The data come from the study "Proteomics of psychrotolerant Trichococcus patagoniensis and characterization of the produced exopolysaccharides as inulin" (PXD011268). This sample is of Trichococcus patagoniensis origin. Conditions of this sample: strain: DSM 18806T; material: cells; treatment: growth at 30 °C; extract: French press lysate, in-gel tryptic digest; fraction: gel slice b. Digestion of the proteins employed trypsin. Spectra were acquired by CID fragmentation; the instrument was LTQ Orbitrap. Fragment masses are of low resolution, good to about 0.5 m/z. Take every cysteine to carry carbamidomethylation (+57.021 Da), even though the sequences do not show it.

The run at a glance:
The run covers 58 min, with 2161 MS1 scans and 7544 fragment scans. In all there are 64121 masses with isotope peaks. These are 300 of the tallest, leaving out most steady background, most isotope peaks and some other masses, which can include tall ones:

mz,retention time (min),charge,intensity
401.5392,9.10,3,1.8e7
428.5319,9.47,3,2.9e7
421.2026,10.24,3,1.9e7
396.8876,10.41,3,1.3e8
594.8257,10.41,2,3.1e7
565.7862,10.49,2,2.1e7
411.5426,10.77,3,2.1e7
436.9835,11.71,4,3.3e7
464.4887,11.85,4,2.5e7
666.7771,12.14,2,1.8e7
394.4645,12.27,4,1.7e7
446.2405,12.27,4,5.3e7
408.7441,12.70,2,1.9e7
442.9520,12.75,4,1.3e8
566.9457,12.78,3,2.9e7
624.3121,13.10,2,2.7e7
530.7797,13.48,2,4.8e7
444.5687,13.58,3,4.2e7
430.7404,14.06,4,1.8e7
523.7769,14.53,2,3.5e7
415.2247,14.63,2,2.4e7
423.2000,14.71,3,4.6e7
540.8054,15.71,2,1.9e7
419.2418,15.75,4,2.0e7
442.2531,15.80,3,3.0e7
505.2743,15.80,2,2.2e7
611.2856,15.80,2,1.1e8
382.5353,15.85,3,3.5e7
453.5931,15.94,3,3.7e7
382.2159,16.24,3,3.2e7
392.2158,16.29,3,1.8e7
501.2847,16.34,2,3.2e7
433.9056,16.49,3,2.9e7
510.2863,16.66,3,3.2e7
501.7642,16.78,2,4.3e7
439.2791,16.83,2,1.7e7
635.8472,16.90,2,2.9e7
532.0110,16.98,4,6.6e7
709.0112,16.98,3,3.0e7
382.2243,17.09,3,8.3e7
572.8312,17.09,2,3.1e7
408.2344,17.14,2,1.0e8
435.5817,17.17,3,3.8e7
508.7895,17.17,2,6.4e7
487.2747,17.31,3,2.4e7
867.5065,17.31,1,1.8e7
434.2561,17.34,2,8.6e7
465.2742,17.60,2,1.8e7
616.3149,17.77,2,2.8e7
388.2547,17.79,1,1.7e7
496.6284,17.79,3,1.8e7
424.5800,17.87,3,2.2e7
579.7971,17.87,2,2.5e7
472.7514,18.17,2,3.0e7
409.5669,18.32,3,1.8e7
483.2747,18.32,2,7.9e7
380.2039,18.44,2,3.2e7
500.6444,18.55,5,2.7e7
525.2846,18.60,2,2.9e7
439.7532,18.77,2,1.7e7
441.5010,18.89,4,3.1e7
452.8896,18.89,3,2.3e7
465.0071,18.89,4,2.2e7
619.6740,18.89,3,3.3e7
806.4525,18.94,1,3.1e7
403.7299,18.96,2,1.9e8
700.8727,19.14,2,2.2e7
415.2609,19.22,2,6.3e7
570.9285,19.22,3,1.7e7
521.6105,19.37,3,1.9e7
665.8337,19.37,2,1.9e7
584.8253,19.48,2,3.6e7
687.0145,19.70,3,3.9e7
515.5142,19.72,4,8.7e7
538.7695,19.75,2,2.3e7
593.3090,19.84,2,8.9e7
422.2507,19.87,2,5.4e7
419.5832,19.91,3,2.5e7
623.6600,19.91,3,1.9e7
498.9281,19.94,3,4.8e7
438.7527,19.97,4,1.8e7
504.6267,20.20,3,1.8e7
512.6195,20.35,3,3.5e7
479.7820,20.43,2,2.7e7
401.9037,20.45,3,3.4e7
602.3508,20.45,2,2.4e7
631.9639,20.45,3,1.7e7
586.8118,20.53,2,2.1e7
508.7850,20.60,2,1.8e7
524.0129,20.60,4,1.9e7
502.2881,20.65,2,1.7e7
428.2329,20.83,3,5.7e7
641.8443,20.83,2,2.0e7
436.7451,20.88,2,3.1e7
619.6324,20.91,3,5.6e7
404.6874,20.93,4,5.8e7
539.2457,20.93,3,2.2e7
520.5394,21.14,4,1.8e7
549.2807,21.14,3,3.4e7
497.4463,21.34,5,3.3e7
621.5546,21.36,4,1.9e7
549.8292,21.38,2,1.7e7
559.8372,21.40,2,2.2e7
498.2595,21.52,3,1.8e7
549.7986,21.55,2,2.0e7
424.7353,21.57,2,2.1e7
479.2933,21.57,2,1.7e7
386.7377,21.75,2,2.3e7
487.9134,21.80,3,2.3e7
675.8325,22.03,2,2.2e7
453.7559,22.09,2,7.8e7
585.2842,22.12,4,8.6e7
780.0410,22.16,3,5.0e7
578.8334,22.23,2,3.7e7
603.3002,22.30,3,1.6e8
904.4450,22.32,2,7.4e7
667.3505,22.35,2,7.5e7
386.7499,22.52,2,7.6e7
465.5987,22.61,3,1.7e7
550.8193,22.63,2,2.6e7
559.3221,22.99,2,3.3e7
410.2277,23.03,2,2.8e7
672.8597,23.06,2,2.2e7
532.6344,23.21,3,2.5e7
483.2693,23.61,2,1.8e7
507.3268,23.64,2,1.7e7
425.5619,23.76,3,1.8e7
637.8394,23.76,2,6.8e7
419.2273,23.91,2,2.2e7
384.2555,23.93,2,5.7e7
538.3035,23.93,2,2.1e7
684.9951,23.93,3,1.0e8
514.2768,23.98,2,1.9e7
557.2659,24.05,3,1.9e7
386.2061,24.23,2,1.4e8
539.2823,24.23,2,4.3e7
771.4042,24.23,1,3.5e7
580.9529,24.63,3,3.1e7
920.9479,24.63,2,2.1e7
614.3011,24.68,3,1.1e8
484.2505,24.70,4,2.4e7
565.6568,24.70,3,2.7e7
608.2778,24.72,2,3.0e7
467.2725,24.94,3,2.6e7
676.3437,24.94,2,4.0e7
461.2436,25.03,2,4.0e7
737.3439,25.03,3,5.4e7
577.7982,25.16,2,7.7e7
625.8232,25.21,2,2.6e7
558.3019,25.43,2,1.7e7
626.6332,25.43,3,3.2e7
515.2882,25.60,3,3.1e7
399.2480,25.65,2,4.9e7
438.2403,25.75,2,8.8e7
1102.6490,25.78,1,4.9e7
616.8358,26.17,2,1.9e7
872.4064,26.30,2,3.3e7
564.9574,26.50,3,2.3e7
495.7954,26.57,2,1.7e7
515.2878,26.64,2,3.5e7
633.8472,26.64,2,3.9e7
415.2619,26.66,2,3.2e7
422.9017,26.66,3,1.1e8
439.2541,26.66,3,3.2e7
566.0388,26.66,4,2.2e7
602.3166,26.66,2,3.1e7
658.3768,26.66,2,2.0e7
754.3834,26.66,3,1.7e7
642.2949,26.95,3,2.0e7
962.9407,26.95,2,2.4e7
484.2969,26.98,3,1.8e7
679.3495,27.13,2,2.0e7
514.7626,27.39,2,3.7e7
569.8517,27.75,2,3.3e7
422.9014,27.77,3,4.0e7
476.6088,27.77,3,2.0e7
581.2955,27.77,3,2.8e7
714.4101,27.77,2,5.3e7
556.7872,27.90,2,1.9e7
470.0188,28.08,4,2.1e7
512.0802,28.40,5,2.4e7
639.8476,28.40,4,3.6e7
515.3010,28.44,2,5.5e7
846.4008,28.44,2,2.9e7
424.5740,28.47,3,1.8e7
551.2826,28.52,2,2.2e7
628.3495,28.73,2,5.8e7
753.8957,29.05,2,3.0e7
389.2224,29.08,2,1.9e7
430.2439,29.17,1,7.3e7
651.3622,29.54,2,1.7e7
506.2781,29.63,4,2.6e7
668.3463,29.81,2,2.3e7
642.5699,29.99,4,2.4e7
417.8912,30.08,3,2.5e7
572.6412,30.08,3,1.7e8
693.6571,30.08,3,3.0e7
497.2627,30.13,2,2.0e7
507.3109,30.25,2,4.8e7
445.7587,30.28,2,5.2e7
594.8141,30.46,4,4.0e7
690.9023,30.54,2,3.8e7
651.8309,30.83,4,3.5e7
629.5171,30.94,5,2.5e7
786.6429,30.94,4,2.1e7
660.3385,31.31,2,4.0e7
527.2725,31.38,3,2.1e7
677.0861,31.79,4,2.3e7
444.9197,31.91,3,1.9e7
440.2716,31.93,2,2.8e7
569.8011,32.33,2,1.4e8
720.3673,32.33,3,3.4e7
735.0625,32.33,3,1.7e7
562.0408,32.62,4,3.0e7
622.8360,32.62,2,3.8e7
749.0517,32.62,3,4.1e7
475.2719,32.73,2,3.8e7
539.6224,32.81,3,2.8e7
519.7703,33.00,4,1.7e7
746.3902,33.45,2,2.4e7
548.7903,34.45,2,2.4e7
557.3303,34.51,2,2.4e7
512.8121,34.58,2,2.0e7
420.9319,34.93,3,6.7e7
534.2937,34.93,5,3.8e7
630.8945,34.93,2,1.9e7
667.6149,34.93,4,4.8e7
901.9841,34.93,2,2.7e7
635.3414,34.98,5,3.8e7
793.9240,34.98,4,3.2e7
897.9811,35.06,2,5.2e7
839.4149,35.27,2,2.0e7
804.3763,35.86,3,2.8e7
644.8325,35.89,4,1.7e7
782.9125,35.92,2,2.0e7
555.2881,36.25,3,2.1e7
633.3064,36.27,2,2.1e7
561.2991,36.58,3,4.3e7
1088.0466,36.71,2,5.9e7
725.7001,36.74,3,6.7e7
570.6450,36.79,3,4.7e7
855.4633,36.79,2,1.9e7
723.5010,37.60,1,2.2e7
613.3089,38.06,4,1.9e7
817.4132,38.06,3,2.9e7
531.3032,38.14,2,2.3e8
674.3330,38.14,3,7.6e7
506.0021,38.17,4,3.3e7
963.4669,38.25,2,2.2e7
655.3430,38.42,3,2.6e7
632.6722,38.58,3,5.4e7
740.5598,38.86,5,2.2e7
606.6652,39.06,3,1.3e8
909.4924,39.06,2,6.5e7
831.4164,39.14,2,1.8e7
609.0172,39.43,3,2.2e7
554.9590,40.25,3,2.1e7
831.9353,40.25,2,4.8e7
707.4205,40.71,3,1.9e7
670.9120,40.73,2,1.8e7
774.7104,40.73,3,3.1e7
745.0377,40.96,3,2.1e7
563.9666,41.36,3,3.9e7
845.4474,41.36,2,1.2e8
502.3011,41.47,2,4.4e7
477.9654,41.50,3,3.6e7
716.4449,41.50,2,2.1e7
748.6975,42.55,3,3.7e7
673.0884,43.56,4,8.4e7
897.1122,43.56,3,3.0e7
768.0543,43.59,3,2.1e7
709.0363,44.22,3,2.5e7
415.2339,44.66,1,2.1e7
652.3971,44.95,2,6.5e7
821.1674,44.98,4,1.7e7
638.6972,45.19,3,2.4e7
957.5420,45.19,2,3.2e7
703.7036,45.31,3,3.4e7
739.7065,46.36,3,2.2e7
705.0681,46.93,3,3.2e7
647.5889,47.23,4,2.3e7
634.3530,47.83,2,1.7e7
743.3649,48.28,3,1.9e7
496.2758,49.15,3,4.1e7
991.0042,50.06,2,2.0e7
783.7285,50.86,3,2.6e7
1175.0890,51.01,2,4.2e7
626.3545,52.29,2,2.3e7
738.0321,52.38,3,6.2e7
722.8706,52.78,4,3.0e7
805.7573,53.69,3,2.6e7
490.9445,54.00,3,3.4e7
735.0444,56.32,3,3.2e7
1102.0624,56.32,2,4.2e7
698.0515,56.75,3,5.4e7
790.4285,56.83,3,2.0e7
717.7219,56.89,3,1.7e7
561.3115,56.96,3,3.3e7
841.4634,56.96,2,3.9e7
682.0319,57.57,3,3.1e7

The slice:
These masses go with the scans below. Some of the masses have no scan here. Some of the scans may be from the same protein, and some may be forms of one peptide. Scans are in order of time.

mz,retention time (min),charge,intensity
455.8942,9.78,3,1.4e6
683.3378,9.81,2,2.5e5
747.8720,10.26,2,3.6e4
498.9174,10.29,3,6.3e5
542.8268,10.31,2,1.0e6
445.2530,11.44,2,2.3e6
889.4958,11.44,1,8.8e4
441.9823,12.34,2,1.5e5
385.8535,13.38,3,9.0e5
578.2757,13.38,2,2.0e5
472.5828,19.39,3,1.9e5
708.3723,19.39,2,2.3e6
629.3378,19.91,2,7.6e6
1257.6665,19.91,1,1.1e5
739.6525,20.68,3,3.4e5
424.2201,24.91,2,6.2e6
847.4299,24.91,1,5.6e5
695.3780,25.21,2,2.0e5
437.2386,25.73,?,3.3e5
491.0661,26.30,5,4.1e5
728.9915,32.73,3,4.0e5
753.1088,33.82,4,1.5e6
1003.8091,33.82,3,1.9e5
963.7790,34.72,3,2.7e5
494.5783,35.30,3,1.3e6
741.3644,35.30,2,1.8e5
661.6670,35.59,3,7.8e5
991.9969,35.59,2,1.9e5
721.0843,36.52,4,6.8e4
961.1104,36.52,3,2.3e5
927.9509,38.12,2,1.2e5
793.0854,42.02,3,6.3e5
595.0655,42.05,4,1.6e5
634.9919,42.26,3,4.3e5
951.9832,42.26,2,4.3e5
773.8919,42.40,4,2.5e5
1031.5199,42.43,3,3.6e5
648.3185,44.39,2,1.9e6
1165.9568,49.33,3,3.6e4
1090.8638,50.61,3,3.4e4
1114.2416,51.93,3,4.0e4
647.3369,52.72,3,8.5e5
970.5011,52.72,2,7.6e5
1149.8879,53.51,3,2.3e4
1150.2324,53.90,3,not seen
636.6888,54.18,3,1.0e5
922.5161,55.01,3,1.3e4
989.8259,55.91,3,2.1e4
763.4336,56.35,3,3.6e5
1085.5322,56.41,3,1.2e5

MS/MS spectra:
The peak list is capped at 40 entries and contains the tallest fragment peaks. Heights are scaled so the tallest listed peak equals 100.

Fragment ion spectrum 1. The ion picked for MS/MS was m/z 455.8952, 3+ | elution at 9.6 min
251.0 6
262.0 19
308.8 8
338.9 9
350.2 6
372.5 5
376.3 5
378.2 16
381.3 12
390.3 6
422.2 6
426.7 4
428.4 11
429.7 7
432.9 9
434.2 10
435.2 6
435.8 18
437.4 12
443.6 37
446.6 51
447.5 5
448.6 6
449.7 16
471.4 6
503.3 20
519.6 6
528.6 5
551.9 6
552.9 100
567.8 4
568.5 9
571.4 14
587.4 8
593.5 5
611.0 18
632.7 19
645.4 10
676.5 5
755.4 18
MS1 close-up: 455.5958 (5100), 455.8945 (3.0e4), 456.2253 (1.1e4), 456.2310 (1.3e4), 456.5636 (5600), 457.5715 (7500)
ID: TCVLHPASSTHR
Confidence in the match: firm
Protein: O-acetylhomoserine (Thiol)-lyase (C8U37_101176, A0A2T5IR78)
Fragment assignments: 262.0 [b2+], 378.2 [y7++], 381.3 [b7-H2O++], 390.3 [b7++], 446.6 [y8++], 503.3 [y9++], 552.9 [y10++], 632.7 [y11++], 755.4 [y7+]

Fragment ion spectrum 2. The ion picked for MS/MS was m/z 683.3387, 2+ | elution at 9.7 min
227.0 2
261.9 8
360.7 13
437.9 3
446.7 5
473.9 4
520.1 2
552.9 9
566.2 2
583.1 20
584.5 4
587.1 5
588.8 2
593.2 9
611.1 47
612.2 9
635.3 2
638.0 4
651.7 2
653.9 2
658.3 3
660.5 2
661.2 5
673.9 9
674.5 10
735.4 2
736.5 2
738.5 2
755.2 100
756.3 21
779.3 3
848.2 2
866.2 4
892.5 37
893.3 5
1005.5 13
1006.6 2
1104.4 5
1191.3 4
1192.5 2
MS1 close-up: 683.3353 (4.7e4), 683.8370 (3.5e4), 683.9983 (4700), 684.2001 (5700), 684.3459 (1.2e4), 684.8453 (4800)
The same neutral mass as scan 1, at another charge and at about the same time. Recurring here: that scan's b2+, y7+, y8++ and y10++.
ID: TCVLHPASSTHR
Confidence in the match: firm
Protein: O-acetylhomoserine (Thiol)-lyase (C8U37_101176, A0A2T5IR78)
Fragment assignments: 261.9 [b2+], 360.7 [b3+], 446.7 [y8++], 473.9 [b4+], 552.9 [y10++], 583.1 [a5+], 587.1 [y5+], 593.2 [b5-H2O+], 611.1 [b5+], 612.2 [b5+ 13C], 673.9 [parent-H2O++], 755.2 [y7+], 756.3 [y7+ 13C], 779.3 [b7+], 848.2 [b8-H2O+], 866.2 [b8+], 892.5 [y8+], 893.3 [y8+ 13C], 1005.5 [y9+], 1006.6 [y9+ 13C], 1104.4 [y10+], 1191.3 [b11+], 1192.5 [b11+ 13C]

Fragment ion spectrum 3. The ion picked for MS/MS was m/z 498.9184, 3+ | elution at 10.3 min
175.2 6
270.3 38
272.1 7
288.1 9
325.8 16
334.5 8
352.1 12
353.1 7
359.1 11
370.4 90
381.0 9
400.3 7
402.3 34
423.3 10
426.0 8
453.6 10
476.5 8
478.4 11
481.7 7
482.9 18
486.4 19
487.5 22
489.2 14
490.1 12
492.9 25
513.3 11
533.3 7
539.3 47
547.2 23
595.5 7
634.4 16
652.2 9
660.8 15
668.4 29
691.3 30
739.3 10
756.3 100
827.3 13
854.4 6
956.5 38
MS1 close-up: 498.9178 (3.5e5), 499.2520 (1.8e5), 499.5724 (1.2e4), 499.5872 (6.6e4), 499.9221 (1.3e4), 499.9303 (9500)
ID: LNREQDAEHNLR
Confidence in the match: firm
Protein: Tetratricopeptide repeat protein (C8U37_10775, A0A2T5ILK3)
Fragment assignments: 175.2 [y1+], 270.3 [y2-H2O+ or y4++], 288.1 [y2+], 370.4 [y6++], 402.3 [y3+], 423.3 [y10+++], 482.9 [y8-H2O++], 513.3 [b4+], 539.3 [y4+], 547.2 [b9++ or y9-H2O++], 595.5 [b10-H2O++], 634.4 [y10++], 660.8 [b11++], 668.4 [y5+], 691.3 [y11++], 739.3 [y6+], 756.3 [b6+], 827.3 [b7+], 854.4 [y7+], 956.5 [b8+]

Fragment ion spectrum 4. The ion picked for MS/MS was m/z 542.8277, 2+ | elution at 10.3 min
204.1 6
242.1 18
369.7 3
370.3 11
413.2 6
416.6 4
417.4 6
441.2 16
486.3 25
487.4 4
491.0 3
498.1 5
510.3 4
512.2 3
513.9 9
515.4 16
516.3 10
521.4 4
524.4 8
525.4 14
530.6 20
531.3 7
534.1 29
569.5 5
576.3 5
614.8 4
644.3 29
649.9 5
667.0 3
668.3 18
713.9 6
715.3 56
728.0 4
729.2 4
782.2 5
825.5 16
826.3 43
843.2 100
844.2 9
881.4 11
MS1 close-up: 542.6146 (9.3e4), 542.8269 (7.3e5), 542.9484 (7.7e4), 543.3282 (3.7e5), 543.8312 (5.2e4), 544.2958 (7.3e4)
ID: LKQAGAVNVGK
Confidence in the match: firm
Protein: Glutamyl-tRNA(Gln) amidotransferase subunit A (gatA, A0A2T5IMB0)
Fragment assignments: 204.1 [y2+], 242.1 [b2+], 370.3 [b3+], 413.2 [a4+], 417.4 [y4+], 441.2 [b4+], 486.3 [y10++], 534.1 [parent-H2O++], 644.3 [y7+], 668.3 [b7+], 715.3 [y8+], 843.2 [y9+], 844.2 [y9+ 13C], 881.4 [b9+]

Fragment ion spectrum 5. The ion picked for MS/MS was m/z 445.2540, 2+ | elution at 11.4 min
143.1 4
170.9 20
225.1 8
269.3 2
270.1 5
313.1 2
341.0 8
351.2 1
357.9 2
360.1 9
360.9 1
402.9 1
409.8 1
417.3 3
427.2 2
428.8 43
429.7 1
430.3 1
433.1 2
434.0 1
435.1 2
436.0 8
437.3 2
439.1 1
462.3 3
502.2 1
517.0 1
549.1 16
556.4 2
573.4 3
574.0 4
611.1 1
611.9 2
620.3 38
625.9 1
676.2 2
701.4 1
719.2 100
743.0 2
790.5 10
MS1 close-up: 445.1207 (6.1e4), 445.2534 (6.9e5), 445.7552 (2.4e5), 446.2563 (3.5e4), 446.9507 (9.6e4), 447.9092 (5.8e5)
ID: VAVASSVEK
Confidence in the match: firm
Protein: serine-type D-Ala-D-Ala carboxypeptidase (C8U37_1134, A0A2T5IIE6)
Fragment assignments: 143.1 [a2+], 170.9 [b2+], 270.1 [b3+], 313.1 [a4+], 341.0 [b4+], 360.1 [y7++], 436.0 [parent-H2O++], 462.3 [y4+], 549.1 [y5+], 620.3 [y6+], 719.2 [y7+], 790.5 [y8+]

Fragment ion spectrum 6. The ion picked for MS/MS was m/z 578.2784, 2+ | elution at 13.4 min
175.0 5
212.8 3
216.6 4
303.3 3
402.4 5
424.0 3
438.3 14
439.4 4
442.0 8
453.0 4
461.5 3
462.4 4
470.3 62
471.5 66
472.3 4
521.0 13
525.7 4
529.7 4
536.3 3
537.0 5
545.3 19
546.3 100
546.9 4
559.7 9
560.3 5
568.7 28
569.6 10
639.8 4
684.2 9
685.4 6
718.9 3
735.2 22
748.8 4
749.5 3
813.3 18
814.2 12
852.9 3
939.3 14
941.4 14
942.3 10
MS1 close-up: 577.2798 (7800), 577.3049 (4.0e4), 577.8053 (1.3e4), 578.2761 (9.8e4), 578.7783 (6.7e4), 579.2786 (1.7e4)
ID: SEGFGM[Oxidation]EVKR
Confidence in the match: firm
Protein: Glutamyl-tRNA(Gln) amidotransferase subunit A (gatA, A0A2T5IMB0)
Fragment assignments: 175.0 [y1+], 402.4 [y3+], 470.3 [y8++], 735.2 [y6+], 939.3 [y8+]

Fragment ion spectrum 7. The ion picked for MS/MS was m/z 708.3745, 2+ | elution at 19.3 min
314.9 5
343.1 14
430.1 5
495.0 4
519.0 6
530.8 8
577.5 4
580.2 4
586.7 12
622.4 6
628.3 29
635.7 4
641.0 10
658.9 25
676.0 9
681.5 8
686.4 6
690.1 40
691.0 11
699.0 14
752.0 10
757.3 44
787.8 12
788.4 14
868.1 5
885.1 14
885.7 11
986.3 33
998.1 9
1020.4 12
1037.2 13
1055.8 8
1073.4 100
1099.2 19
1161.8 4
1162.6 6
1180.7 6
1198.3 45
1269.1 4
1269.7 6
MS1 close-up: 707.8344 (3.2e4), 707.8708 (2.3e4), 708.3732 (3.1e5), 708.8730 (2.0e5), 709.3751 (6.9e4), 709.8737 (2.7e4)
ID: GDAVSTQEPITVAK
Confidence in the match: firm
Protein: serine-type D-Ala-D-Ala carboxypeptidase (C8U37_1134, A0A2T5IIE6)
Fragment assignments: 314.9 [a4+], 343.1 [b4+], 430.1 [b5+], 577.5 [y11-H2O++], 586.7 [y11++], 622.4 [y12++], 628.3 [y6+], 641.0 [b7-H2O+], 658.9 [b7+], 699.0 [parent-H2O++], 757.3 [y7+], 868.1 [b9-NH3+], 885.1 [b9+ or y8+], 986.3 [y9+], 998.1 [b10+], 1073.4 [y10+], 1099.2 [b11+], 1198.3 [b12+]

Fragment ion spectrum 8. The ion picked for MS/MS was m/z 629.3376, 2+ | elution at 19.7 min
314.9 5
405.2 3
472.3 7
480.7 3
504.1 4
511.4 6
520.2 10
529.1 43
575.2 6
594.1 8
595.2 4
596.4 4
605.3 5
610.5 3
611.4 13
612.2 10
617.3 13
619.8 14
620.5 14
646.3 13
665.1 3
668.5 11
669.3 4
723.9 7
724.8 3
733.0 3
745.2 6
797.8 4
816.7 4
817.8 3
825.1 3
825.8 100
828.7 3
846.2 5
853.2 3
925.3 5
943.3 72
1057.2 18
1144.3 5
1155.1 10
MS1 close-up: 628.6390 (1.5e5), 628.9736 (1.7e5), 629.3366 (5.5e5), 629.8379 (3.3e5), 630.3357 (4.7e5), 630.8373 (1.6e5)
ID: ISNPTVAAVEEK
Confidence in the match: firm
Protein: O-acetylhomoserine (Thiol)-lyase (C8U37_101176, A0A2T5IR78)
Fragment assignments: 314.9 [b3+], 405.2 [y3+], 472.3 [y9++], 504.1 [y4+], 520.2 [y10-H2O++], 529.1 [y10++], 575.2 [y5+], 594.1 [b6-H2O+], 612.2 [b6+], 646.3 [y6+], 665.1 [b7-H2O+], 745.2 [y7+], 846.2 [y8+], 853.2 [b9+], 925.3 [y9-H2O+], 943.3 [y9+], 1057.2 [y10+], 1144.3 [y11+]

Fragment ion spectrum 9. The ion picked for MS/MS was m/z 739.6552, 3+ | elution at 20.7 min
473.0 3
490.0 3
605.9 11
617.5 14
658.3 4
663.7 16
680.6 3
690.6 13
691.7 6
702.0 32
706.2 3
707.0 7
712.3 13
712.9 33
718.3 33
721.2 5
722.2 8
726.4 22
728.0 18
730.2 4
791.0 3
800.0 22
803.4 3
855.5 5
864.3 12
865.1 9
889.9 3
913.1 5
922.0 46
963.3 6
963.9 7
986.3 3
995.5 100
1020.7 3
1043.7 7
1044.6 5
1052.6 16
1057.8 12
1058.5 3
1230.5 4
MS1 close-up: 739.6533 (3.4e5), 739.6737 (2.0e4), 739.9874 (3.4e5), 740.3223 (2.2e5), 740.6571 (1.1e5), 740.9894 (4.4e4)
ID: LNM[Oxidation]DEFAM[Oxidation]GGSTENSYYKK
Confidence in the match: good
Protein: Glutamyl-tRNA(Gln) amidotransferase subunit A (gatA, A0A2T5IMB0)
Fragment assignments: 617.5 [y11++], 690.6 [y12++], 702.0 [y18+++], 726.4 [y13++], 791.0 [y14-H2O++], 800.0 [y14++ or b15-H2O++], 855.5 [y15-H2O++], 864.3 [y15++], 922.0 [y16++], 995.5 [y17++], 1052.6 [y18++]

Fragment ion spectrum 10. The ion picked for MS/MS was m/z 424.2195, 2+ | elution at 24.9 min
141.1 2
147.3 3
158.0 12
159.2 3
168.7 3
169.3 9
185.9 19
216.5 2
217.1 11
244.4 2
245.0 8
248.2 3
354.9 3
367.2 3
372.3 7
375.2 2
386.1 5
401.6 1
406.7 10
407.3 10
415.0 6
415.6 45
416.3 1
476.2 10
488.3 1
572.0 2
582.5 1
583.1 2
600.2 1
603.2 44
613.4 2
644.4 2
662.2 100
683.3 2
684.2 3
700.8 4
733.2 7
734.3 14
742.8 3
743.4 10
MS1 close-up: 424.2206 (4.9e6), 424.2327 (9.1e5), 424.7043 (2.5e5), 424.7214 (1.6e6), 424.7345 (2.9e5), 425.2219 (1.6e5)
ID: NAWDLTK
Confidence in the match: firm
Protein: Glutamyl-tRNA(Gln) amidotransferase subunit A (gatA, A0A2T5IMB0)
Fragment assignments: 147.3 [y1+], 158.0 [a2+], 185.9 [b2+], 248.2 [y2+], 354.9 [b3-NH3+], 367.2 [y6++], 372.3 [b3+], 415.6 [parent-H2O++], 476.2 [y4+], 662.2 [y5+], 683.3 [b6-H2O+], 684.2 [b6-NH3+], 733.2 [y6+]

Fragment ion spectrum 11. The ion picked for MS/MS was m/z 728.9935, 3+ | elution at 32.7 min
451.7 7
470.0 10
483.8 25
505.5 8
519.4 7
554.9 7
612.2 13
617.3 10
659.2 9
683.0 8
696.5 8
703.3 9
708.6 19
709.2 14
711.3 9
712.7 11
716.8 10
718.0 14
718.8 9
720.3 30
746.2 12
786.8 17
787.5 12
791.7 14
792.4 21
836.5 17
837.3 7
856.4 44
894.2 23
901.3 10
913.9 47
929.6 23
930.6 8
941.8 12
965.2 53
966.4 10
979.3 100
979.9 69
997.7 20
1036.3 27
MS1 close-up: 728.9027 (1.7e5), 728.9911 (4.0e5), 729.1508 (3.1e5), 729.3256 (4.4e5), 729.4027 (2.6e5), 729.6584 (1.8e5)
Against scan 9, the neutral mass is about 31.99 Da lighter. The peaks in common include scan 9's y11++. Shifted by that mass, divided by the ion's charge: that scan's y17++ to 979.3, y18++ to 1036.3.
ID: LNMDEFAMGGSTENSYYKK
Confidence in the match: good
Protein: Glutamyl-tRNA(Gln) amidotransferase subunit A (gatA, A0A2T5IMB0)
Fragment assignments: 505.5 [b9++], 617.3 [y11++], 683.0 [y12++], 856.4 [y15++], 913.9 [y16++], 979.3 [y17++], 1036.3 [y18++]

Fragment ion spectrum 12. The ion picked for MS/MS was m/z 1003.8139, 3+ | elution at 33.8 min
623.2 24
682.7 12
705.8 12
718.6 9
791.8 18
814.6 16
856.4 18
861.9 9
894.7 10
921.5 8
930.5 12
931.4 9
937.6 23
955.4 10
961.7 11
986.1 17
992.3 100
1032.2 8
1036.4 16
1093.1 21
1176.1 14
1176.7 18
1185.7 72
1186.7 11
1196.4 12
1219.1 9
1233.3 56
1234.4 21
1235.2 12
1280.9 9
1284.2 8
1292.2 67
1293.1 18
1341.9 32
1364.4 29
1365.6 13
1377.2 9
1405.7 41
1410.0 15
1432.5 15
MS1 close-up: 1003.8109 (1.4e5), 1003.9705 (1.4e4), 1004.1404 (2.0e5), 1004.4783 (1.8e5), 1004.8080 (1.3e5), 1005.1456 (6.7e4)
Compared with scan 11, the neutral mass is about 824.46 Da heavier. Recurring here: that scan's y12++, y15++ and y18++.
ID: QAGAVNVGKLNMDEFAMGGSTENSYYKK
Confidence in the match: firm
Protein: Glutamyl-tRNA(Gln) amidotransferase subunit A (gatA, A0A2T5IMB0)
Fragment assignments: 623.2 [b7-NH3+], 682.7 [y12++], 791.8 [y14++], 856.4 [y15++], 861.9 [y23+++], 894.7 [y24+++], 1032.2 [y8+], 1036.4 [y18++], 1093.1 [y19++], 1185.7 [y21++], 1233.3 [y11+], 1234.4 [y11+ 13C], 1292.2 [y23++], 1341.9 [y24++], 1364.4 [y12+], 1365.6 [y12+ 13C], 1377.2 [y25++], 1405.7 [y26++]

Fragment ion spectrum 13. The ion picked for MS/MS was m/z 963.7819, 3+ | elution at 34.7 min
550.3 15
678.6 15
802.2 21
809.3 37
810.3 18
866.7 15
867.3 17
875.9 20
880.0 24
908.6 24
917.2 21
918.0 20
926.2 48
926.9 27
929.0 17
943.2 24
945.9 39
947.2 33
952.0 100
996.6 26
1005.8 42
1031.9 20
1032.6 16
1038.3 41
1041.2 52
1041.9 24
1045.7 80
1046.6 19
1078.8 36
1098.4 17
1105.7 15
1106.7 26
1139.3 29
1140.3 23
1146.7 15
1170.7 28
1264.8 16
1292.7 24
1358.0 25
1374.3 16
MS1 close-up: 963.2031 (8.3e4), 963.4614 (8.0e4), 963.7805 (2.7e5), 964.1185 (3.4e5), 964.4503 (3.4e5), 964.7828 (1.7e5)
ID: EGVDGLKTGTTLESGASFTGTAMQDEMR
Confidence in the match: good
Protein: serine-type D-Ala-D-Ala carboxypeptidase (C8U37_1134, A0A2T5IIE6)
Fragment assignments: 802.2 [b17++], 809.3 [y6+], 810.3 [y6+ 13C], 875.9 [b18++], 880.0 [y7+], 926.2 [b19++], 945.9 [b20-H2O++], 996.6 [b21-H2O++], 1005.8 [b21++], 1031.9 [b22-H2O++], 1038.3 [y9+], 1041.2 [b22++], 1045.7 [y20++], 1106.7 [b23++], 1139.3 [y10+], 1140.3 [y10+ 13C], 1170.7 [b24++], 1292.7 [b26++], 1358.0 [b27++]

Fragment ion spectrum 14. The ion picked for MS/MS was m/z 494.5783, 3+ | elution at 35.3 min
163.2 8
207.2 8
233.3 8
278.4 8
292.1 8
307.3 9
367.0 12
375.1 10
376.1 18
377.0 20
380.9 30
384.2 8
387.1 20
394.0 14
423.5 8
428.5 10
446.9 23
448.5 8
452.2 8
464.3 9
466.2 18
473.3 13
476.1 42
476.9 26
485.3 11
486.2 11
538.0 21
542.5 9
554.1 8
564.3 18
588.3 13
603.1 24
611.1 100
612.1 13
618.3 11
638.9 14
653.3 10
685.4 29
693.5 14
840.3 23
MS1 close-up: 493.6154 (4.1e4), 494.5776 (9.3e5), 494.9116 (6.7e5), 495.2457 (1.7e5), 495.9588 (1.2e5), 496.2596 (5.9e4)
ID: LFDLTAAGHMYSR
Confidence in the match: good
Protein: O-acetylhomoserine (Thiol)-lyase (C8U37_101176, A0A2T5IR78)
Fragment assignments: 233.3 [a2+], 367.0 [b7++ or y6-H2O++], 376.1 [b3+ or y6++], 446.9 [y8++], 554.1 [y10++], 611.1 [b11++ or y11++], 693.5 [y5+]

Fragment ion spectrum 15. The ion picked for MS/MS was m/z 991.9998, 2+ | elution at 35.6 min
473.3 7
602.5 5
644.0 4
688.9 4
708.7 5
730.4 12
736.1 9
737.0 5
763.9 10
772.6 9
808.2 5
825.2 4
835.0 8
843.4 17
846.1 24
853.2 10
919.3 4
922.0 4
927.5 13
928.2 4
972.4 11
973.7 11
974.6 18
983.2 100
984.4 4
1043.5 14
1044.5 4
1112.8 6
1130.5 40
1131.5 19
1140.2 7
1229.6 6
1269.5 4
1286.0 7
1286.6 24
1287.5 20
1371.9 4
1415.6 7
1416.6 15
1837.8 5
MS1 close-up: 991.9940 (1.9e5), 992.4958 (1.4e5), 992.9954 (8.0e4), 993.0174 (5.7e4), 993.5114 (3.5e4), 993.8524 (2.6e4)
ID: EYFQEGVSAEIQEAVRK
Confidence in the match: firm
Protein: Glutamyl-tRNA(Gln) amidotransferase subunit A (gatA, A0A2T5IMB0)
Fragment assignments: 473.3 [y4+], 644.0 [y12++], 730.4 [y6+], 736.1 [b6-H2O+], 772.6 [y14++], 825.2 [a7+], 843.4 [y7+], 846.1 [y15++], 853.2 [b7+], 927.5 [y16++], 972.4 [y8+], 983.2 [parent-H2O++], 1043.5 [y9+], 1044.5 [y9+ 13C], 1130.5 [y10+], 1131.5 [y10+ 13C], 1229.6 [y11+], 1269.5 [y12-NH3+], 1286.6 [y12+], 1287.5 [y12+ 13C], 1415.6 [y13+]

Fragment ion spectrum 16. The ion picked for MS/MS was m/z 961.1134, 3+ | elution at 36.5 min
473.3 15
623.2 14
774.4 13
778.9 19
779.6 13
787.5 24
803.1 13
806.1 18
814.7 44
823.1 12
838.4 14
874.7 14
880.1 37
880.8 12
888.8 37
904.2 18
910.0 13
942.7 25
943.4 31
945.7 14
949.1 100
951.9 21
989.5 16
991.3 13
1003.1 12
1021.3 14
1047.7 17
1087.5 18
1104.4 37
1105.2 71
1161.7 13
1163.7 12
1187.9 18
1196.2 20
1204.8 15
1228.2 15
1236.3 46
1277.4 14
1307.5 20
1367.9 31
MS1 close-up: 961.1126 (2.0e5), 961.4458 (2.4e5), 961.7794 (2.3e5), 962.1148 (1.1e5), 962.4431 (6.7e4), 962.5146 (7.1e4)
Compared with scan 12, this peptide measures about 128.10 Da lighter. Moved by the same mass, divided by the ion's charge: scan 12's y8+ to 904.2 (y7+ here), y11+ to 1105.2 (y10+ here), y12+ to 1236.3 (y11+ here), y23++ to 1228.2 (y22++ here).
ID: QAGAVNVGKLNMDEFAMGGSTENSYYK
Confidence in the match: good
Protein: Glutamyl-tRNA(Gln) amidotransferase subunit A (gatA, A0A2T5IMB0)
Fragment assignments: 473.3 [y3+], 623.2 [b7-NH3+], 778.9 [b15-H2O++], 787.5 [b15++], 803.1 [y6+], 814.7 [b16-H2O++ or b16-NH3++], 823.1 [b16++], 888.8 [b17++], 904.2 [y7+], 945.7 [b19++], 989.5 [b20++], 991.3 [y8+], 1104.4 [b22++], 1105.2 [y10+], 1161.7 [b23++ or y21-H2O++], 1204.8 [b24++], 1228.2 [y22++], 1236.3 [y11+], 1277.4 [y23++ or b25-H2O++], 1307.5 [y12+], 1367.9 [b26++]

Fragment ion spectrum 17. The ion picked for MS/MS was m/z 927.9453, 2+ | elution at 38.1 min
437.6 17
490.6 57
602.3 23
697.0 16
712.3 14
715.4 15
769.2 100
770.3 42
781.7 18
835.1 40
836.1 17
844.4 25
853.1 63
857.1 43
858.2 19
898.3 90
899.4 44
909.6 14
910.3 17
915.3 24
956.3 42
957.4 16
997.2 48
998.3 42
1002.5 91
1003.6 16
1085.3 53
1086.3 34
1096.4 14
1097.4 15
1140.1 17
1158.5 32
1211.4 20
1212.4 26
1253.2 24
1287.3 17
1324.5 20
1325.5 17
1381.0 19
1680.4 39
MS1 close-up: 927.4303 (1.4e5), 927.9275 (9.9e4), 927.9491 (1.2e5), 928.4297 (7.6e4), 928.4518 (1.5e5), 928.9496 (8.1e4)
Compared with scan 15, this peptide measures about 128.11 Da lighter. Recurring here: that scan's b7+. Shifted by that mass: that scan's y6+ to 602.3 (y5+ here), y7+ to 715.4 (y6+ here), y8+ to 844.4 (y7+ here), y9+ to 915.3 (y8+ here), y10+ to 1002.5 (y9+ here).
ID: EYFQEGVSAEIQEAVR
Confidence in the match: firm
Protein: Glutamyl-tRNA(Gln) amidotransferase subunit A (gatA, A0A2T5IMB0)
Fragment assignments: 602.3 [y5+], 697.0 [b5+], 715.4 [y6+], 781.7 [y14++], 835.1 [b7-H2O+], 844.4 [y7+], 853.1 [b7+], 915.3 [y8+], 1002.5 [y9+], 1003.6 [y9+ 13C], 1140.1 [b10+], 1158.5 [y11+], 1253.2 [b11+], 1287.3 [y12+], 1680.4 [b15+]

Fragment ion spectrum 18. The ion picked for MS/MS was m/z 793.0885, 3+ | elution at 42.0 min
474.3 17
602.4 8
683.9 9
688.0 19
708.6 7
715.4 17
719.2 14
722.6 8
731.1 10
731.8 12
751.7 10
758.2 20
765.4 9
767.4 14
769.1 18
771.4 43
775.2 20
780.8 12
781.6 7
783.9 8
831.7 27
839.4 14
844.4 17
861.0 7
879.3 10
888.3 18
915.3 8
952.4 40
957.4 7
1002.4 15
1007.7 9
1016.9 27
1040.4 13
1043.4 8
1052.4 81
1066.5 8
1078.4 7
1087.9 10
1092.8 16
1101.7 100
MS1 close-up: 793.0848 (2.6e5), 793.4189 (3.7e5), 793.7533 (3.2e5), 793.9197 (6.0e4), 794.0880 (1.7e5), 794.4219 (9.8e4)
Relative to scan 17, this peptide measures about 522.37 Da heavier. Shared peaks include that scan's y5+, y6+, y7+, y8+ and y9+.
ID: IALPKEYFQEGVSAEIQEAVR
Confidence in the match: firm
Protein: Glutamyl-tRNA(Gln) amidotransferase subunit A (gatA, A0A2T5IMB0)
Fragment assignments: 474.3 [y4+], 602.4 [y5+], 708.6 [y13++], 715.4 [y6+], 731.8 [b13++ or y19+++], 767.4 [b14++], 831.7 [b15++], 844.4 [y7+], 888.3 [b16++], 915.3 [y8+], 952.4 [b17++], 1002.4 [y9+], 1016.9 [b18++], 1040.4 [y18++], 1052.4 [b19++], 1101.7 [b20++ or y10+]

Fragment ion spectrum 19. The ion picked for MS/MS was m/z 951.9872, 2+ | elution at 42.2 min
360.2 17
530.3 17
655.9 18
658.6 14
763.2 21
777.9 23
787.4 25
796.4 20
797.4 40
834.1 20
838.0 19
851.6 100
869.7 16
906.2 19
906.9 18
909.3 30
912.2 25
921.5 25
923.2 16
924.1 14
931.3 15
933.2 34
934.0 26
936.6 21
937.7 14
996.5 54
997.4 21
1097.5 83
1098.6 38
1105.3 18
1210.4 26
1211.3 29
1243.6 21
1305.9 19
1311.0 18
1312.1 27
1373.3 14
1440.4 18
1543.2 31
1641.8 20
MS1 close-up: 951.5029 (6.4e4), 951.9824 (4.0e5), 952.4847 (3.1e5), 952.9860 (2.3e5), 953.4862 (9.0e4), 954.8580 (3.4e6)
ID: SIFNETLTSLHEGLVNK with an M+1 precursor
Confidence in the match: good
Protein: Glutamyl-tRNA(Gln) amidotransferase subunit A (gatA, A0A2T5IMB0)
Fragment assignments: 360.2 [y3+], 530.3 [y5+], 777.9 [y14++], 787.4 [b7-H2O+], 796.4 [y7+], 851.6 [y15++], 906.2 [b8+], 909.3 [y8+], 996.5 [y9+], 997.4 [y9+ 13C], 1097.5 [y10+], 1098.6 [y10+ 13C], 1210.4 [y11+], 1243.6 [b11+], 1641.8 [b15+]

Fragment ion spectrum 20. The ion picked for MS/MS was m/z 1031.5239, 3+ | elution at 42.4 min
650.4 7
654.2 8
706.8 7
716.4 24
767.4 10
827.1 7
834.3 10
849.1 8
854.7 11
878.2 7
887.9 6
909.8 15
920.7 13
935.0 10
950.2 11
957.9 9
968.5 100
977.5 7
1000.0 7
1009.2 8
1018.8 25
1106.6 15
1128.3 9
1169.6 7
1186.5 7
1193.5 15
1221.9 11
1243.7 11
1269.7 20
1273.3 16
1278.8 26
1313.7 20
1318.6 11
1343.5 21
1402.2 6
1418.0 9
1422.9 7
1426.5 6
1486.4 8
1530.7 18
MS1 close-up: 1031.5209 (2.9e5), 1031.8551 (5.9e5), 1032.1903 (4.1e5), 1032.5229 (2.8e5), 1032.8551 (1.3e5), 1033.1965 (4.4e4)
ID: AAFVIEDETDKVLVNQNGEEALGIASMTK
Confidence in the match: good
Protein: serine-type D-Ala-D-Ala carboxypeptidase (C8U37_1134, A0A2T5IIE6)
Fragment assignments: 650.4 [y6+], 878.2 [b16-H2O++], 887.9 [y17++], 935.0 [b17-H2O++], 1128.3 [b21-H2O++], 1193.5 [b22++], 1269.7 [b24-H2O++], 1278.8 [b24++], 1318.6 [b12+], 1402.2 [y26++], 1530.7 [b14+]

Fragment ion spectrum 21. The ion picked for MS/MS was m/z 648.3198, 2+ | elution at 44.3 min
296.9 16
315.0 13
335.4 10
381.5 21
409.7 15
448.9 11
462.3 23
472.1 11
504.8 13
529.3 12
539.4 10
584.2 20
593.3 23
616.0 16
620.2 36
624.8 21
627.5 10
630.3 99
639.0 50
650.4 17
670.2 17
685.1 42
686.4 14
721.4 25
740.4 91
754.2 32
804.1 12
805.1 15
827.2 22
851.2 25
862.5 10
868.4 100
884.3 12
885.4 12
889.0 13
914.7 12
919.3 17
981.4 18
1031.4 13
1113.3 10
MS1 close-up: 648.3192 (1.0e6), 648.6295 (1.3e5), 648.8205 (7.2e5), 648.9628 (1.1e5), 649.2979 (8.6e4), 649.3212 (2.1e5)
ID: ENAIQFMDSLK
Confidence in the match: firm
Protein: O-acetylhomoserine (Thiol)-lyase (C8U37_101176, A0A2T5IR78)
Fragment assignments: 315.0 [b3+], 462.3 [y4+], 593.3 [y5+], 639.0 [parent-H2O++], 740.4 [y6+], 868.4 [y7+], 981.4 [y8+]

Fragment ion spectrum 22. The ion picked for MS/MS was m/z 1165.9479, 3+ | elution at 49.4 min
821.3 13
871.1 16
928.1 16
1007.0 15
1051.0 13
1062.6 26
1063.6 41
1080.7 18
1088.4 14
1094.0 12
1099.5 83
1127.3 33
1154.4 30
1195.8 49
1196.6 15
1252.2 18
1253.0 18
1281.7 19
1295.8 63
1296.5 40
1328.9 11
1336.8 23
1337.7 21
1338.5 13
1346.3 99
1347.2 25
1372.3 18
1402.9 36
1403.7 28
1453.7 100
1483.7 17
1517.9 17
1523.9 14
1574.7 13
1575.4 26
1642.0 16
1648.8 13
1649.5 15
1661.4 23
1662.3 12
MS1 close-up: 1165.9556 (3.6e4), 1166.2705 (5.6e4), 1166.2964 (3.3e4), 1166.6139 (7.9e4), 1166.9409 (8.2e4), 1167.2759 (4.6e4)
ID: SIFNETLTSLHEGLVNKEFSSVELTQAAFKR
Confidence in the match: firm
Protein: Glutamyl-tRNA(Gln) amidotransferase subunit A (gatA, A0A2T5IMB0)
Fragment assignments: 821.3 [y7+ or b15++], 871.1 [y15++], 928.1 [y16++], 1007.0 [b18++], 1062.6 [y19++], 1063.6 [y9+], 1080.7 [b19++], 1099.5 [y29+++], 1127.3 [y20++], 1195.8 [y21++], 1252.2 [y22++], 1281.7 [b23++], 1295.8 [y23++], 1336.8 [y12+], 1337.7 [y12+ 13C], 1346.3 [y24++], 1402.9 [y25++], 1453.7 [y26++], 1483.7 [y13+], 1517.9 [y27++], 1523.9 [b28++], 1574.7 [y28++], 1642.0 [b15+], 1648.8 [y29++], 1661.4 [b30++]

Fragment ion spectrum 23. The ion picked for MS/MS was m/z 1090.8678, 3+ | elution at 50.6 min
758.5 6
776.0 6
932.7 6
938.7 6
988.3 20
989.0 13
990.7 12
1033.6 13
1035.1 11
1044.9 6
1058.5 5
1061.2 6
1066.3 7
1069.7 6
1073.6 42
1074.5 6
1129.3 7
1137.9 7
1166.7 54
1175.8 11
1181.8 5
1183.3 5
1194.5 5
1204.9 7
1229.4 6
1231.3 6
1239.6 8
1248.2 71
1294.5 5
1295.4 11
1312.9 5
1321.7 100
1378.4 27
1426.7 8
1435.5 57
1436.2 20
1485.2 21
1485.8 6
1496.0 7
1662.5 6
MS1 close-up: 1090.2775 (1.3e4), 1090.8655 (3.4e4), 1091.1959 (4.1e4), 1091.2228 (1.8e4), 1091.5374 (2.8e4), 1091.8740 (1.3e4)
ID: TAEVDIM[Oxidation]YGEGISQVGEIIDMASEKDIVNK
Confidence in the match: good
Protein: Protein RecA (recA, A0A2T5ILH1)
Fragment assignments: 932.7 [y8+], 988.3 [y18++], 990.7 [y27+++], 1033.6 [y28+++], 1073.6 [y20++], 1166.7 [y22++], 1248.2 [y23++], 1295.4 [b12+], 1321.7 [y24++], 1378.4 [y25++], 1426.7 [y26-H2O++], 1435.5 [y26++], 1485.2 [y27++]

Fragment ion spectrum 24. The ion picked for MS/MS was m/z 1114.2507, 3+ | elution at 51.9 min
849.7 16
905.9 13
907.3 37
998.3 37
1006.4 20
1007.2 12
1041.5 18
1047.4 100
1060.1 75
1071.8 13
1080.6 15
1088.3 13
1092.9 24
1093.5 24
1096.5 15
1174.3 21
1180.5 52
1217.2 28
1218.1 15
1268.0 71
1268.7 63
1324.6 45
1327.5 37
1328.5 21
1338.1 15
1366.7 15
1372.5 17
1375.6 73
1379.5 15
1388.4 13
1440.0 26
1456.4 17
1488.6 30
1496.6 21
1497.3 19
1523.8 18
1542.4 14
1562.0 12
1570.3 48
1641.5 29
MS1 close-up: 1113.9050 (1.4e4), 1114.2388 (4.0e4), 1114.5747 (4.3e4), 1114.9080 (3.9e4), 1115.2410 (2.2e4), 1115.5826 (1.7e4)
ID: SIFNETLTSLHEGLVNKEFSSVELTQAAFK with an M+1 precursor
Confidence in the match: firm
Protein: Glutamyl-tRNA(Gln) amidotransferase subunit A (gatA, A0A2T5IMB0)
Fragment assignments: 849.7 [y15++], 907.3 [y8+], 1006.4 [y9+], 1047.4 [y28+++], 1080.6 [b19++], 1088.3 [b10-H2O+], 1093.5 [y10+], 1174.3 [y21++], 1180.5 [y11+], 1217.2 [b22++], 1268.0 [y23++], 1324.6 [y24++], 1327.5 [y12+], 1328.5 [y12+ 13C], 1338.1 [b24++], 1372.5 [b12+], 1375.6 [y25++], 1379.5 [b25-H2O++], 1388.4 [b25++], 1440.0 [y26++], 1456.4 [y13+], 1488.6 [b27++], 1496.6 [y27++], 1523.8 [b28++], 1542.4 [b14+], 1570.3 [y28++], 1641.5 [b15+]

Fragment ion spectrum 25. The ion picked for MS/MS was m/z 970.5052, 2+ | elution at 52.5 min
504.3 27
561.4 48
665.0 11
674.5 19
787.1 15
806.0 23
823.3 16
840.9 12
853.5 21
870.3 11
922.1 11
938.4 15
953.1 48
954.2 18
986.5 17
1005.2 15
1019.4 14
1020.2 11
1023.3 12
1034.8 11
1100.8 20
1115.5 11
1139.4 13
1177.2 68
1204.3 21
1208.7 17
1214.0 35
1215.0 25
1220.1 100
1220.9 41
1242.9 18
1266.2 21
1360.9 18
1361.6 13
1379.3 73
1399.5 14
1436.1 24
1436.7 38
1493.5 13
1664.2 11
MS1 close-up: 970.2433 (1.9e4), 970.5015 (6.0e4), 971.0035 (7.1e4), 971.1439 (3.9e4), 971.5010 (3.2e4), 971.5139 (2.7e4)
ID: YGLIAFASSLDQIGPMTR
Confidence in the match: good
Protein: Glutamyl-tRNA(Gln) amidotransferase subunit A (gatA, A0A2T5IMB0)
Fragment assignments: 504.3 [y4+], 561.4 [y5+], 823.3 [b8+], 1023.3 [b10+], 1204.3 [y11+], 1436.7 [b14+], 1493.5 [y14+]

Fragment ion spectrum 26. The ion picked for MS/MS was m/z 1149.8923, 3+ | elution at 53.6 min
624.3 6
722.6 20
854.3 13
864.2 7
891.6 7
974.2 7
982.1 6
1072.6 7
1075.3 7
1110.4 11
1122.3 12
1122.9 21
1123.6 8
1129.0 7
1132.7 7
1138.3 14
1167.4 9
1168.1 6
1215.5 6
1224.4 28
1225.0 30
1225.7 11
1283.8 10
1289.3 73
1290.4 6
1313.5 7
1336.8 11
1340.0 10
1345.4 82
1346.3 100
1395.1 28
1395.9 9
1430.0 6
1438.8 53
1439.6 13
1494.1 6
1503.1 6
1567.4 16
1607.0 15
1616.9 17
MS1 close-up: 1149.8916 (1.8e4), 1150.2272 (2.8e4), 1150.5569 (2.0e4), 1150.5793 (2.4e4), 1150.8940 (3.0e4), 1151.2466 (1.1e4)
ID: QSVEQSVLENNSADLAELAETM[Oxidation]HALGFLSEAK
Confidence in the match: good
Protein: Tetratricopeptide repeat protein (C8U37_10775, A0A2T5ILK3)
Fragment assignments: 974.2 [y18++], 1072.6 [y10+], 1110.4 [y21++], 1167.4 [y22++], 1215.5 [y23-H2O++], 1225.0 [y23++], 1283.8 [b24-H2O++], 1289.3 [y24++], 1336.8 [y25-H2O++], 1340.0 [b25-H2O++], 1345.4 [y25++], 1395.1 [y26++], 1438.8 [y27++], 1503.1 [y28++], 1567.4 [y29++], 1607.0 [b30-H2O++], 1616.9 [y30++]

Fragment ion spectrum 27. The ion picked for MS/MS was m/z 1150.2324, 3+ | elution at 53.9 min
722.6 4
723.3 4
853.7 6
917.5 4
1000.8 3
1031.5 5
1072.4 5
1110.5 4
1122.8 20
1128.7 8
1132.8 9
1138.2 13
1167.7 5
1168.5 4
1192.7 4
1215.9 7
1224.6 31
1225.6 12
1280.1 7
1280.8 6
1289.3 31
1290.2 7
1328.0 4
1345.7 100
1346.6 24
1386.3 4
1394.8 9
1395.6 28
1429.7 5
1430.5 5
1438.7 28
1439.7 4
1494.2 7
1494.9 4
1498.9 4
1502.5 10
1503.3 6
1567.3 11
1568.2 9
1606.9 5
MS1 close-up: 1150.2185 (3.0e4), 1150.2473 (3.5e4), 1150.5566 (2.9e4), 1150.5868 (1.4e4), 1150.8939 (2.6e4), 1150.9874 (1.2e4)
ID: QSVEQSVLENNSADLAELAETM[Oxidation]HALGFLSEAK with an M+1 precursor
Confidence in the match: good
Protein: Tetratricopeptide repeat protein (C8U37_10775, A0A2T5ILK3)
Fragment assignments: 1031.5 [y19++], 1110.5 [y21++], 1167.7 [y22++], 1224.6 [y23++], 1280.1 [y24-H2O++], 1289.3 [y24++], 1345.7 [y25++], 1386.3 [y26-H2O++], 1395.6 [y26++], 1429.7 [y27-H2O++], 1438.7 [y27++], 1498.9 [b28-H2O++], 1567.3 [y29++], 1606.9 [b30-H2O++]

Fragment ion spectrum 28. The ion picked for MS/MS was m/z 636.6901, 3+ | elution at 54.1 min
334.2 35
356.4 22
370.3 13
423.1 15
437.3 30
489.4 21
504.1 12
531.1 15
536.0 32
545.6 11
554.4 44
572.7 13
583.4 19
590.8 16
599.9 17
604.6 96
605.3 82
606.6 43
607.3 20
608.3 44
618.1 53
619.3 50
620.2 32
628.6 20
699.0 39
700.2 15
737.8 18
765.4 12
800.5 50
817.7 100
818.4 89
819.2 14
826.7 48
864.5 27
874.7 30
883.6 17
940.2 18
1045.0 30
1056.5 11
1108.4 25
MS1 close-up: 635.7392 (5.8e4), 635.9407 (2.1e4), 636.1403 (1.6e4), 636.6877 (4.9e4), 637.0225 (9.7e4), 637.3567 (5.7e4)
ID: AALPDALIVLMTPAPSEAK
Confidence in the match: good
Protein: GDSL-like lipase/acylhydrolase family protein (C8U37_102171, A0A2T5IQH6)
Fragment assignments: 489.4 [b10++], 531.1 [y5+], 572.7 [y11++], 605.3 [b12++], 699.0 [y7+], 700.2 [y7+ 13C], 737.8 [b15++], 765.4 [b8+], 800.5 [y8+], 826.7 [y16++], 864.5 [b9+], 874.7 [y17-H2O++], 883.6 [y17++], 1108.4 [b11+]

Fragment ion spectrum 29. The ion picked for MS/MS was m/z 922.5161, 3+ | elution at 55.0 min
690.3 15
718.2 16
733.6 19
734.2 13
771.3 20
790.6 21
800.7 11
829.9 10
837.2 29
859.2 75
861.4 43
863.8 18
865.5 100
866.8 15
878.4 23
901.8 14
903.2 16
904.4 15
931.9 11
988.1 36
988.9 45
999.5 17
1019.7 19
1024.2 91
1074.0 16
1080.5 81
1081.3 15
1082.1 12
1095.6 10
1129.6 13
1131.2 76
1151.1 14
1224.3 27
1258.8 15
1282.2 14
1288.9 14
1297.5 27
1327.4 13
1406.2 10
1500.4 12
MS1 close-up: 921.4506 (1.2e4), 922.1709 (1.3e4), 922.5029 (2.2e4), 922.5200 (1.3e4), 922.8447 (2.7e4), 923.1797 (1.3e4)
ID: AVFGETIANPALSVLDIEKWAAIAHK with an M+1 precursor
Confidence in the match: good
Protein: O-acetylhomoserine (Thiol)-lyase (C8U37_101176, A0A2T5IR78)
Fragment assignments: 718.2 [b7+], 733.6 [b15-H2O++], 771.3 [b8-H2O+], 865.5 [y24+++], 931.9 [y17++], 988.9 [y18++], 1024.2 [y19++], 1080.5 [y20++], 1131.2 [y21++], 1224.3 [y23++], 1288.9 [y24-H2O++]

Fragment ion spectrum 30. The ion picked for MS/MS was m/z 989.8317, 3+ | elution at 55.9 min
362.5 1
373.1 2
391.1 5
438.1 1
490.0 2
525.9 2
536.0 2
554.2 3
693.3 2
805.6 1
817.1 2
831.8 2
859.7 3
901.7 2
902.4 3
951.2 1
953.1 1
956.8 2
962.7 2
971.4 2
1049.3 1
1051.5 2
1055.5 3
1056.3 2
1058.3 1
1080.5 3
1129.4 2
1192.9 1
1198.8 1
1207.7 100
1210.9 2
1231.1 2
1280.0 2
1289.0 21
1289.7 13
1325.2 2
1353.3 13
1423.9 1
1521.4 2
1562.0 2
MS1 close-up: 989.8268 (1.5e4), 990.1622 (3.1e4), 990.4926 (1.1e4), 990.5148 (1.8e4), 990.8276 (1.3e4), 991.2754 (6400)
ID: DM[Oxidation]GAYPSANAAFLLNLGLETLPVRM[Oxidation]DR
Confidence in the match: tentative
Protein: O-acetylhomoserine (Thiol)-lyase (C8U37_101176, A0A2T5IR78), if the peptide is right
Fragment assignments: 391.1 [b4+], 554.2 [b5+], 902.4 [y7+], 1080.5 [y19++], 1207.7 [y22++], 1289.0 [y23++], 1353.3 [y25++]

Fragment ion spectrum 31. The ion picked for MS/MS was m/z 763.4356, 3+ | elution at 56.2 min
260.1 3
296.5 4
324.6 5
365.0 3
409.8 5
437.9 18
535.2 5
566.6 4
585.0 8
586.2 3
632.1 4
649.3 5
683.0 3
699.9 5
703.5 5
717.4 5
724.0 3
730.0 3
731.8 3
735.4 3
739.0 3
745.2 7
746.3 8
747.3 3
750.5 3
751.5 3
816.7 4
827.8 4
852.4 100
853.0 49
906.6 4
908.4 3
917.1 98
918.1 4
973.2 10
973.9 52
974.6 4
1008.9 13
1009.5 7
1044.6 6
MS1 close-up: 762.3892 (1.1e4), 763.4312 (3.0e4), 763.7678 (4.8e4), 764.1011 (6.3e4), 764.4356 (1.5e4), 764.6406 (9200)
ID: EAAALEPDLSSIHLALGNLLLK
Confidence in the match: good
Protein: Tetratricopeptide repeat protein (C8U37_10775, A0A2T5ILK3)
Fragment assignments: 260.1 [y2+], 746.3 [y14++], 816.7 [b16++], 852.4 [y16++], 917.1 [y17++], 973.9 [y18++], 1008.9 [y19++], 1044.6 [y20++]

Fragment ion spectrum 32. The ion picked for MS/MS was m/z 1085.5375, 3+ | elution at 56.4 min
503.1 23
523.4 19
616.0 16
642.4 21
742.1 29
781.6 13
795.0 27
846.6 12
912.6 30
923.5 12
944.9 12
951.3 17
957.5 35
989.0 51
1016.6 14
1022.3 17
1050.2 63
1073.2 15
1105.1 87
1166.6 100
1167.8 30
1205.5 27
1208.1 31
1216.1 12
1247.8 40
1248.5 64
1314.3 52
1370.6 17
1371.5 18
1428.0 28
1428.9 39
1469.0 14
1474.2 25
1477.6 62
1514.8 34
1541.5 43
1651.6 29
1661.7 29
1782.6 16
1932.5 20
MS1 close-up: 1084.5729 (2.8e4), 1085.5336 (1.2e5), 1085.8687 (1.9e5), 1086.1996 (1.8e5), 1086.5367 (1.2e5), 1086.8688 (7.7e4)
Relative to scan 23, the neutral mass is about 15.99 Da lighter. Recurring here: that scan's y23++. Shifted by that mass, divided by the ion's charge: scan 23's y25++ to 1370.6, y26++ to 1428.0.
ID: TAEVDIMYGEGISQVGEIIDMASEKDIVNK
Confidence in the match: good
Protein: Protein RecA (recA, A0A2T5ILH1)
Fragment assignments: 923.5 [b8+], 944.9 [y17++], 1022.3 [y28-H2O+++], 1166.6 [b11+ or y22++], 1205.5 [b23++], 1248.5 [y23++], 1370.6 [y25++], 1428.0 [y26++], 1477.6 [y27++ or b14-NH3+], 1541.5 [y28++], 1661.7 [y15+]

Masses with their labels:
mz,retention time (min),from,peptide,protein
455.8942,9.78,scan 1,TCVLHPASSTHR,O-acetylhomoserine (Thiol)-lyase (A0A2T5IR78)
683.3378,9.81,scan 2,TCVLHPASSTHR,O-acetylhomoserine (Thiol)-lyase (A0A2T5IR78)
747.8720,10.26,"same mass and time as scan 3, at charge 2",LNREQDAEHNLR,Tetratricopeptide repeat protein (A0A2T5ILK3)
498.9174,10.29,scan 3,LNREQDAEHNLR,Tetratricopeptide repeat protein (A0A2T5ILK3)
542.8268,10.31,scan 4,LKQAGAVNVGK,gatA
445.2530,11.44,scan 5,VAVASSVEK,serine-type D-Ala-D-Ala carboxypeptidase (A0A2T5IIE6)
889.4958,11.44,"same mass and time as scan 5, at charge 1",VAVASSVEK,serine-type D-Ala-D-Ala carboxypeptidase (A0A2T5IIE6)
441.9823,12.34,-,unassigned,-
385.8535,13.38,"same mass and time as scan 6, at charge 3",SEGFGM[Oxidation]EVKR,gatA
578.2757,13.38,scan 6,SEGFGM[Oxidation]EVKR,gatA
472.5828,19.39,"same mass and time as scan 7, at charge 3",GDAVSTQEPITVAK,serine-type D-Ala-D-Ala carboxypeptidase (A0A2T5IIE6)
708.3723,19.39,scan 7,GDAVSTQEPITVAK,serine-type D-Ala-D-Ala carboxypeptidase (A0A2T5IIE6)
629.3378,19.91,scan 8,ISNPTVAAVEEK,O-acetylhomoserine (Thiol)-lyase (A0A2T5IR78)
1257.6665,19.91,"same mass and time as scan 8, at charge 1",ISNPTVAAVEEK,O-acetylhomoserine (Thiol)-lyase (A0A2T5IR78)
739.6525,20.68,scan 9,LNM[Oxidation]DEFAM[Oxidation]GGSTENSYYKK,gatA
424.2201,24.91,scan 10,NAWDLTK,gatA
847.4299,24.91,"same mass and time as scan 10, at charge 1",NAWDLTK,gatA
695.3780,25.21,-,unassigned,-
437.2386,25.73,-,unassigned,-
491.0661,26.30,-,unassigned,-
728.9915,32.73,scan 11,LNMDEFAMGGSTENSYYKK,gatA
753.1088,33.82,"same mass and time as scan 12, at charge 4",QAGAVNVGKLNMDEFAMGGSTENSYYKK,gatA
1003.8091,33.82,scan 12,QAGAVNVGKLNMDEFAMGGSTENSYYKK,gatA
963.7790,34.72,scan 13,EGVDGLKTGTTLESGASFTGTAMQDEMR,serine-type D-Ala-D-Ala carboxypeptidase (A0A2T5IIE6)
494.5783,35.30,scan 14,LFDLTAAGHMYSR,O-acetylhomoserine (Thiol)-lyase (A0A2T5IR78)
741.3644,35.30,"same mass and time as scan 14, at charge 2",LFDLTAAGHMYSR,O-acetylhomoserine (Thiol)-lyase (A0A2T5IR78)
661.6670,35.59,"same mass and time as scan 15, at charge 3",EYFQEGVSAEIQEAVRK,gatA
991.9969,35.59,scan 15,EYFQEGVSAEIQEAVRK,gatA
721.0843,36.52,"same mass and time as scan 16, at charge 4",QAGAVNVGKLNMDEFAMGGSTENSYYK,gatA
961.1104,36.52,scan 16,QAGAVNVGKLNMDEFAMGGSTENSYYK,gatA
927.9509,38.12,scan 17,EYFQEGVSAEIQEAVR,gatA
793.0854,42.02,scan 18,IALPKEYFQEGVSAEIQEAVR,gatA
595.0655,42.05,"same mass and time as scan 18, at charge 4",IALPKEYFQEGVSAEIQEAVR,gatA
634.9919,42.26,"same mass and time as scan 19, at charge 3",SIFNETLTSLHEGLVNK with an M+1 precursor,gatA
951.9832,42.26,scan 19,SIFNETLTSLHEGLVNK with an M+1 precursor,gatA
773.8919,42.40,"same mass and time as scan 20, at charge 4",AAFVIEDETDKVLVNQNGEEALGIASMTK,serine-type D-Ala-D-Ala carboxypeptidase (A0A2T5IIE6)
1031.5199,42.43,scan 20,AAFVIEDETDKVLVNQNGEEALGIASMTK,serine-type D-Ala-D-Ala carboxypeptidase (A0A2T5IIE6)
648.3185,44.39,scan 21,ENAIQFMDSLK,O-acetylhomoserine (Thiol)-lyase (A0A2T5IR78)
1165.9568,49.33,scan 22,SIFNETLTSLHEGLVNKEFSSVELTQAAFKR,gatA
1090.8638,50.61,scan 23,TAEVDIM[Oxidation]YGEGISQVGEIIDMASEKDIVNK,recA
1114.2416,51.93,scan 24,SIFNETLTSLHEGLVNKEFSSVELTQAAFK with an M+1 precursor,gatA
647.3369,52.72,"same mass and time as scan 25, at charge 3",YGLIAFASSLDQIGPMTR,gatA
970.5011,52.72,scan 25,YGLIAFASSLDQIGPMTR,gatA
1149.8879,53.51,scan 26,QSVEQSVLENNSADLAELAETM[Oxidation]HALGFLSEAK,Tetratricopeptide repeat protein (A0A2T5ILK3)
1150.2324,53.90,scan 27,QSVEQSVLENNSADLAELAETM[Oxidation]HALGFLSEAK with an M+1 precursor,Tetratricopeptide repeat protein (A0A2T5ILK3)
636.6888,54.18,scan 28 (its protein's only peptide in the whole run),AALPDALIVLMTPAPSEAK,GDSL-like lipase/acylhydrolase family protein (A0A2T5IQH6) (rests on one peptide)
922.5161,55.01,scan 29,AVFGETIANPALSVLDIEKWAAIAHK with an M+1 precursor,O-acetylhomoserine (Thiol)-lyase (A0A2T5IR78)
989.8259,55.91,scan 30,DM[Oxidation]GAYPSANAAFLLNLGLETLPVRM[Oxidation]DR (uncertain),"O-acetylhomoserine (Thiol)-lyase (A0A2T5IR78), if the peptide is right"
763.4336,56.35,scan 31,EAAALEPDLSSIHLALGNLLLK,Tetratricopeptide repeat protein (A0A2T5ILK3)
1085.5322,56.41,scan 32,TAEVDIMYGEGISQVGEIIDMASEKDIVNK,recA

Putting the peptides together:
- Scans 1, 2, 8, 14, 21 and 29: 5 peptides of O-acetylhomoserine (Thiol)-lyase (C8U37_101176, A0A2T5IR78). These scans cover residues 41-65, 146-171, 347-357 and 370-381 of its 430 residues. Scan 30 may belong here too.
- Scans 3, 26, 27 and 31: 3 peptides of Tetratricopeptide repeat protein (C8U37_10775, A0A2T5ILK3). These scans cover residues 26-57 and 290-323 of its 427 residues.
- Scans 4, 6, 9, 10, 11, 12, 15, 16, 17, 18, 19, 22, 24 and 25: 13 peptides of Glutamyl-tRNA(Gln) amidotransferase subunit A (gatA, A0A2T5IMB0). These scans cover residues 2-32, 109-138, 141-147, 199-216, 259-280 and 346-355 of its 484 residues.
- Scans 5, 7, 13 and 20: 4 peptides of serine-type D-Ala-D-Ala carboxypeptidase (C8U37_1134, A0A2T5IIE6). These scans cover residues 42-70, 251-278, 316-329 and 408-416 of its 447 residues.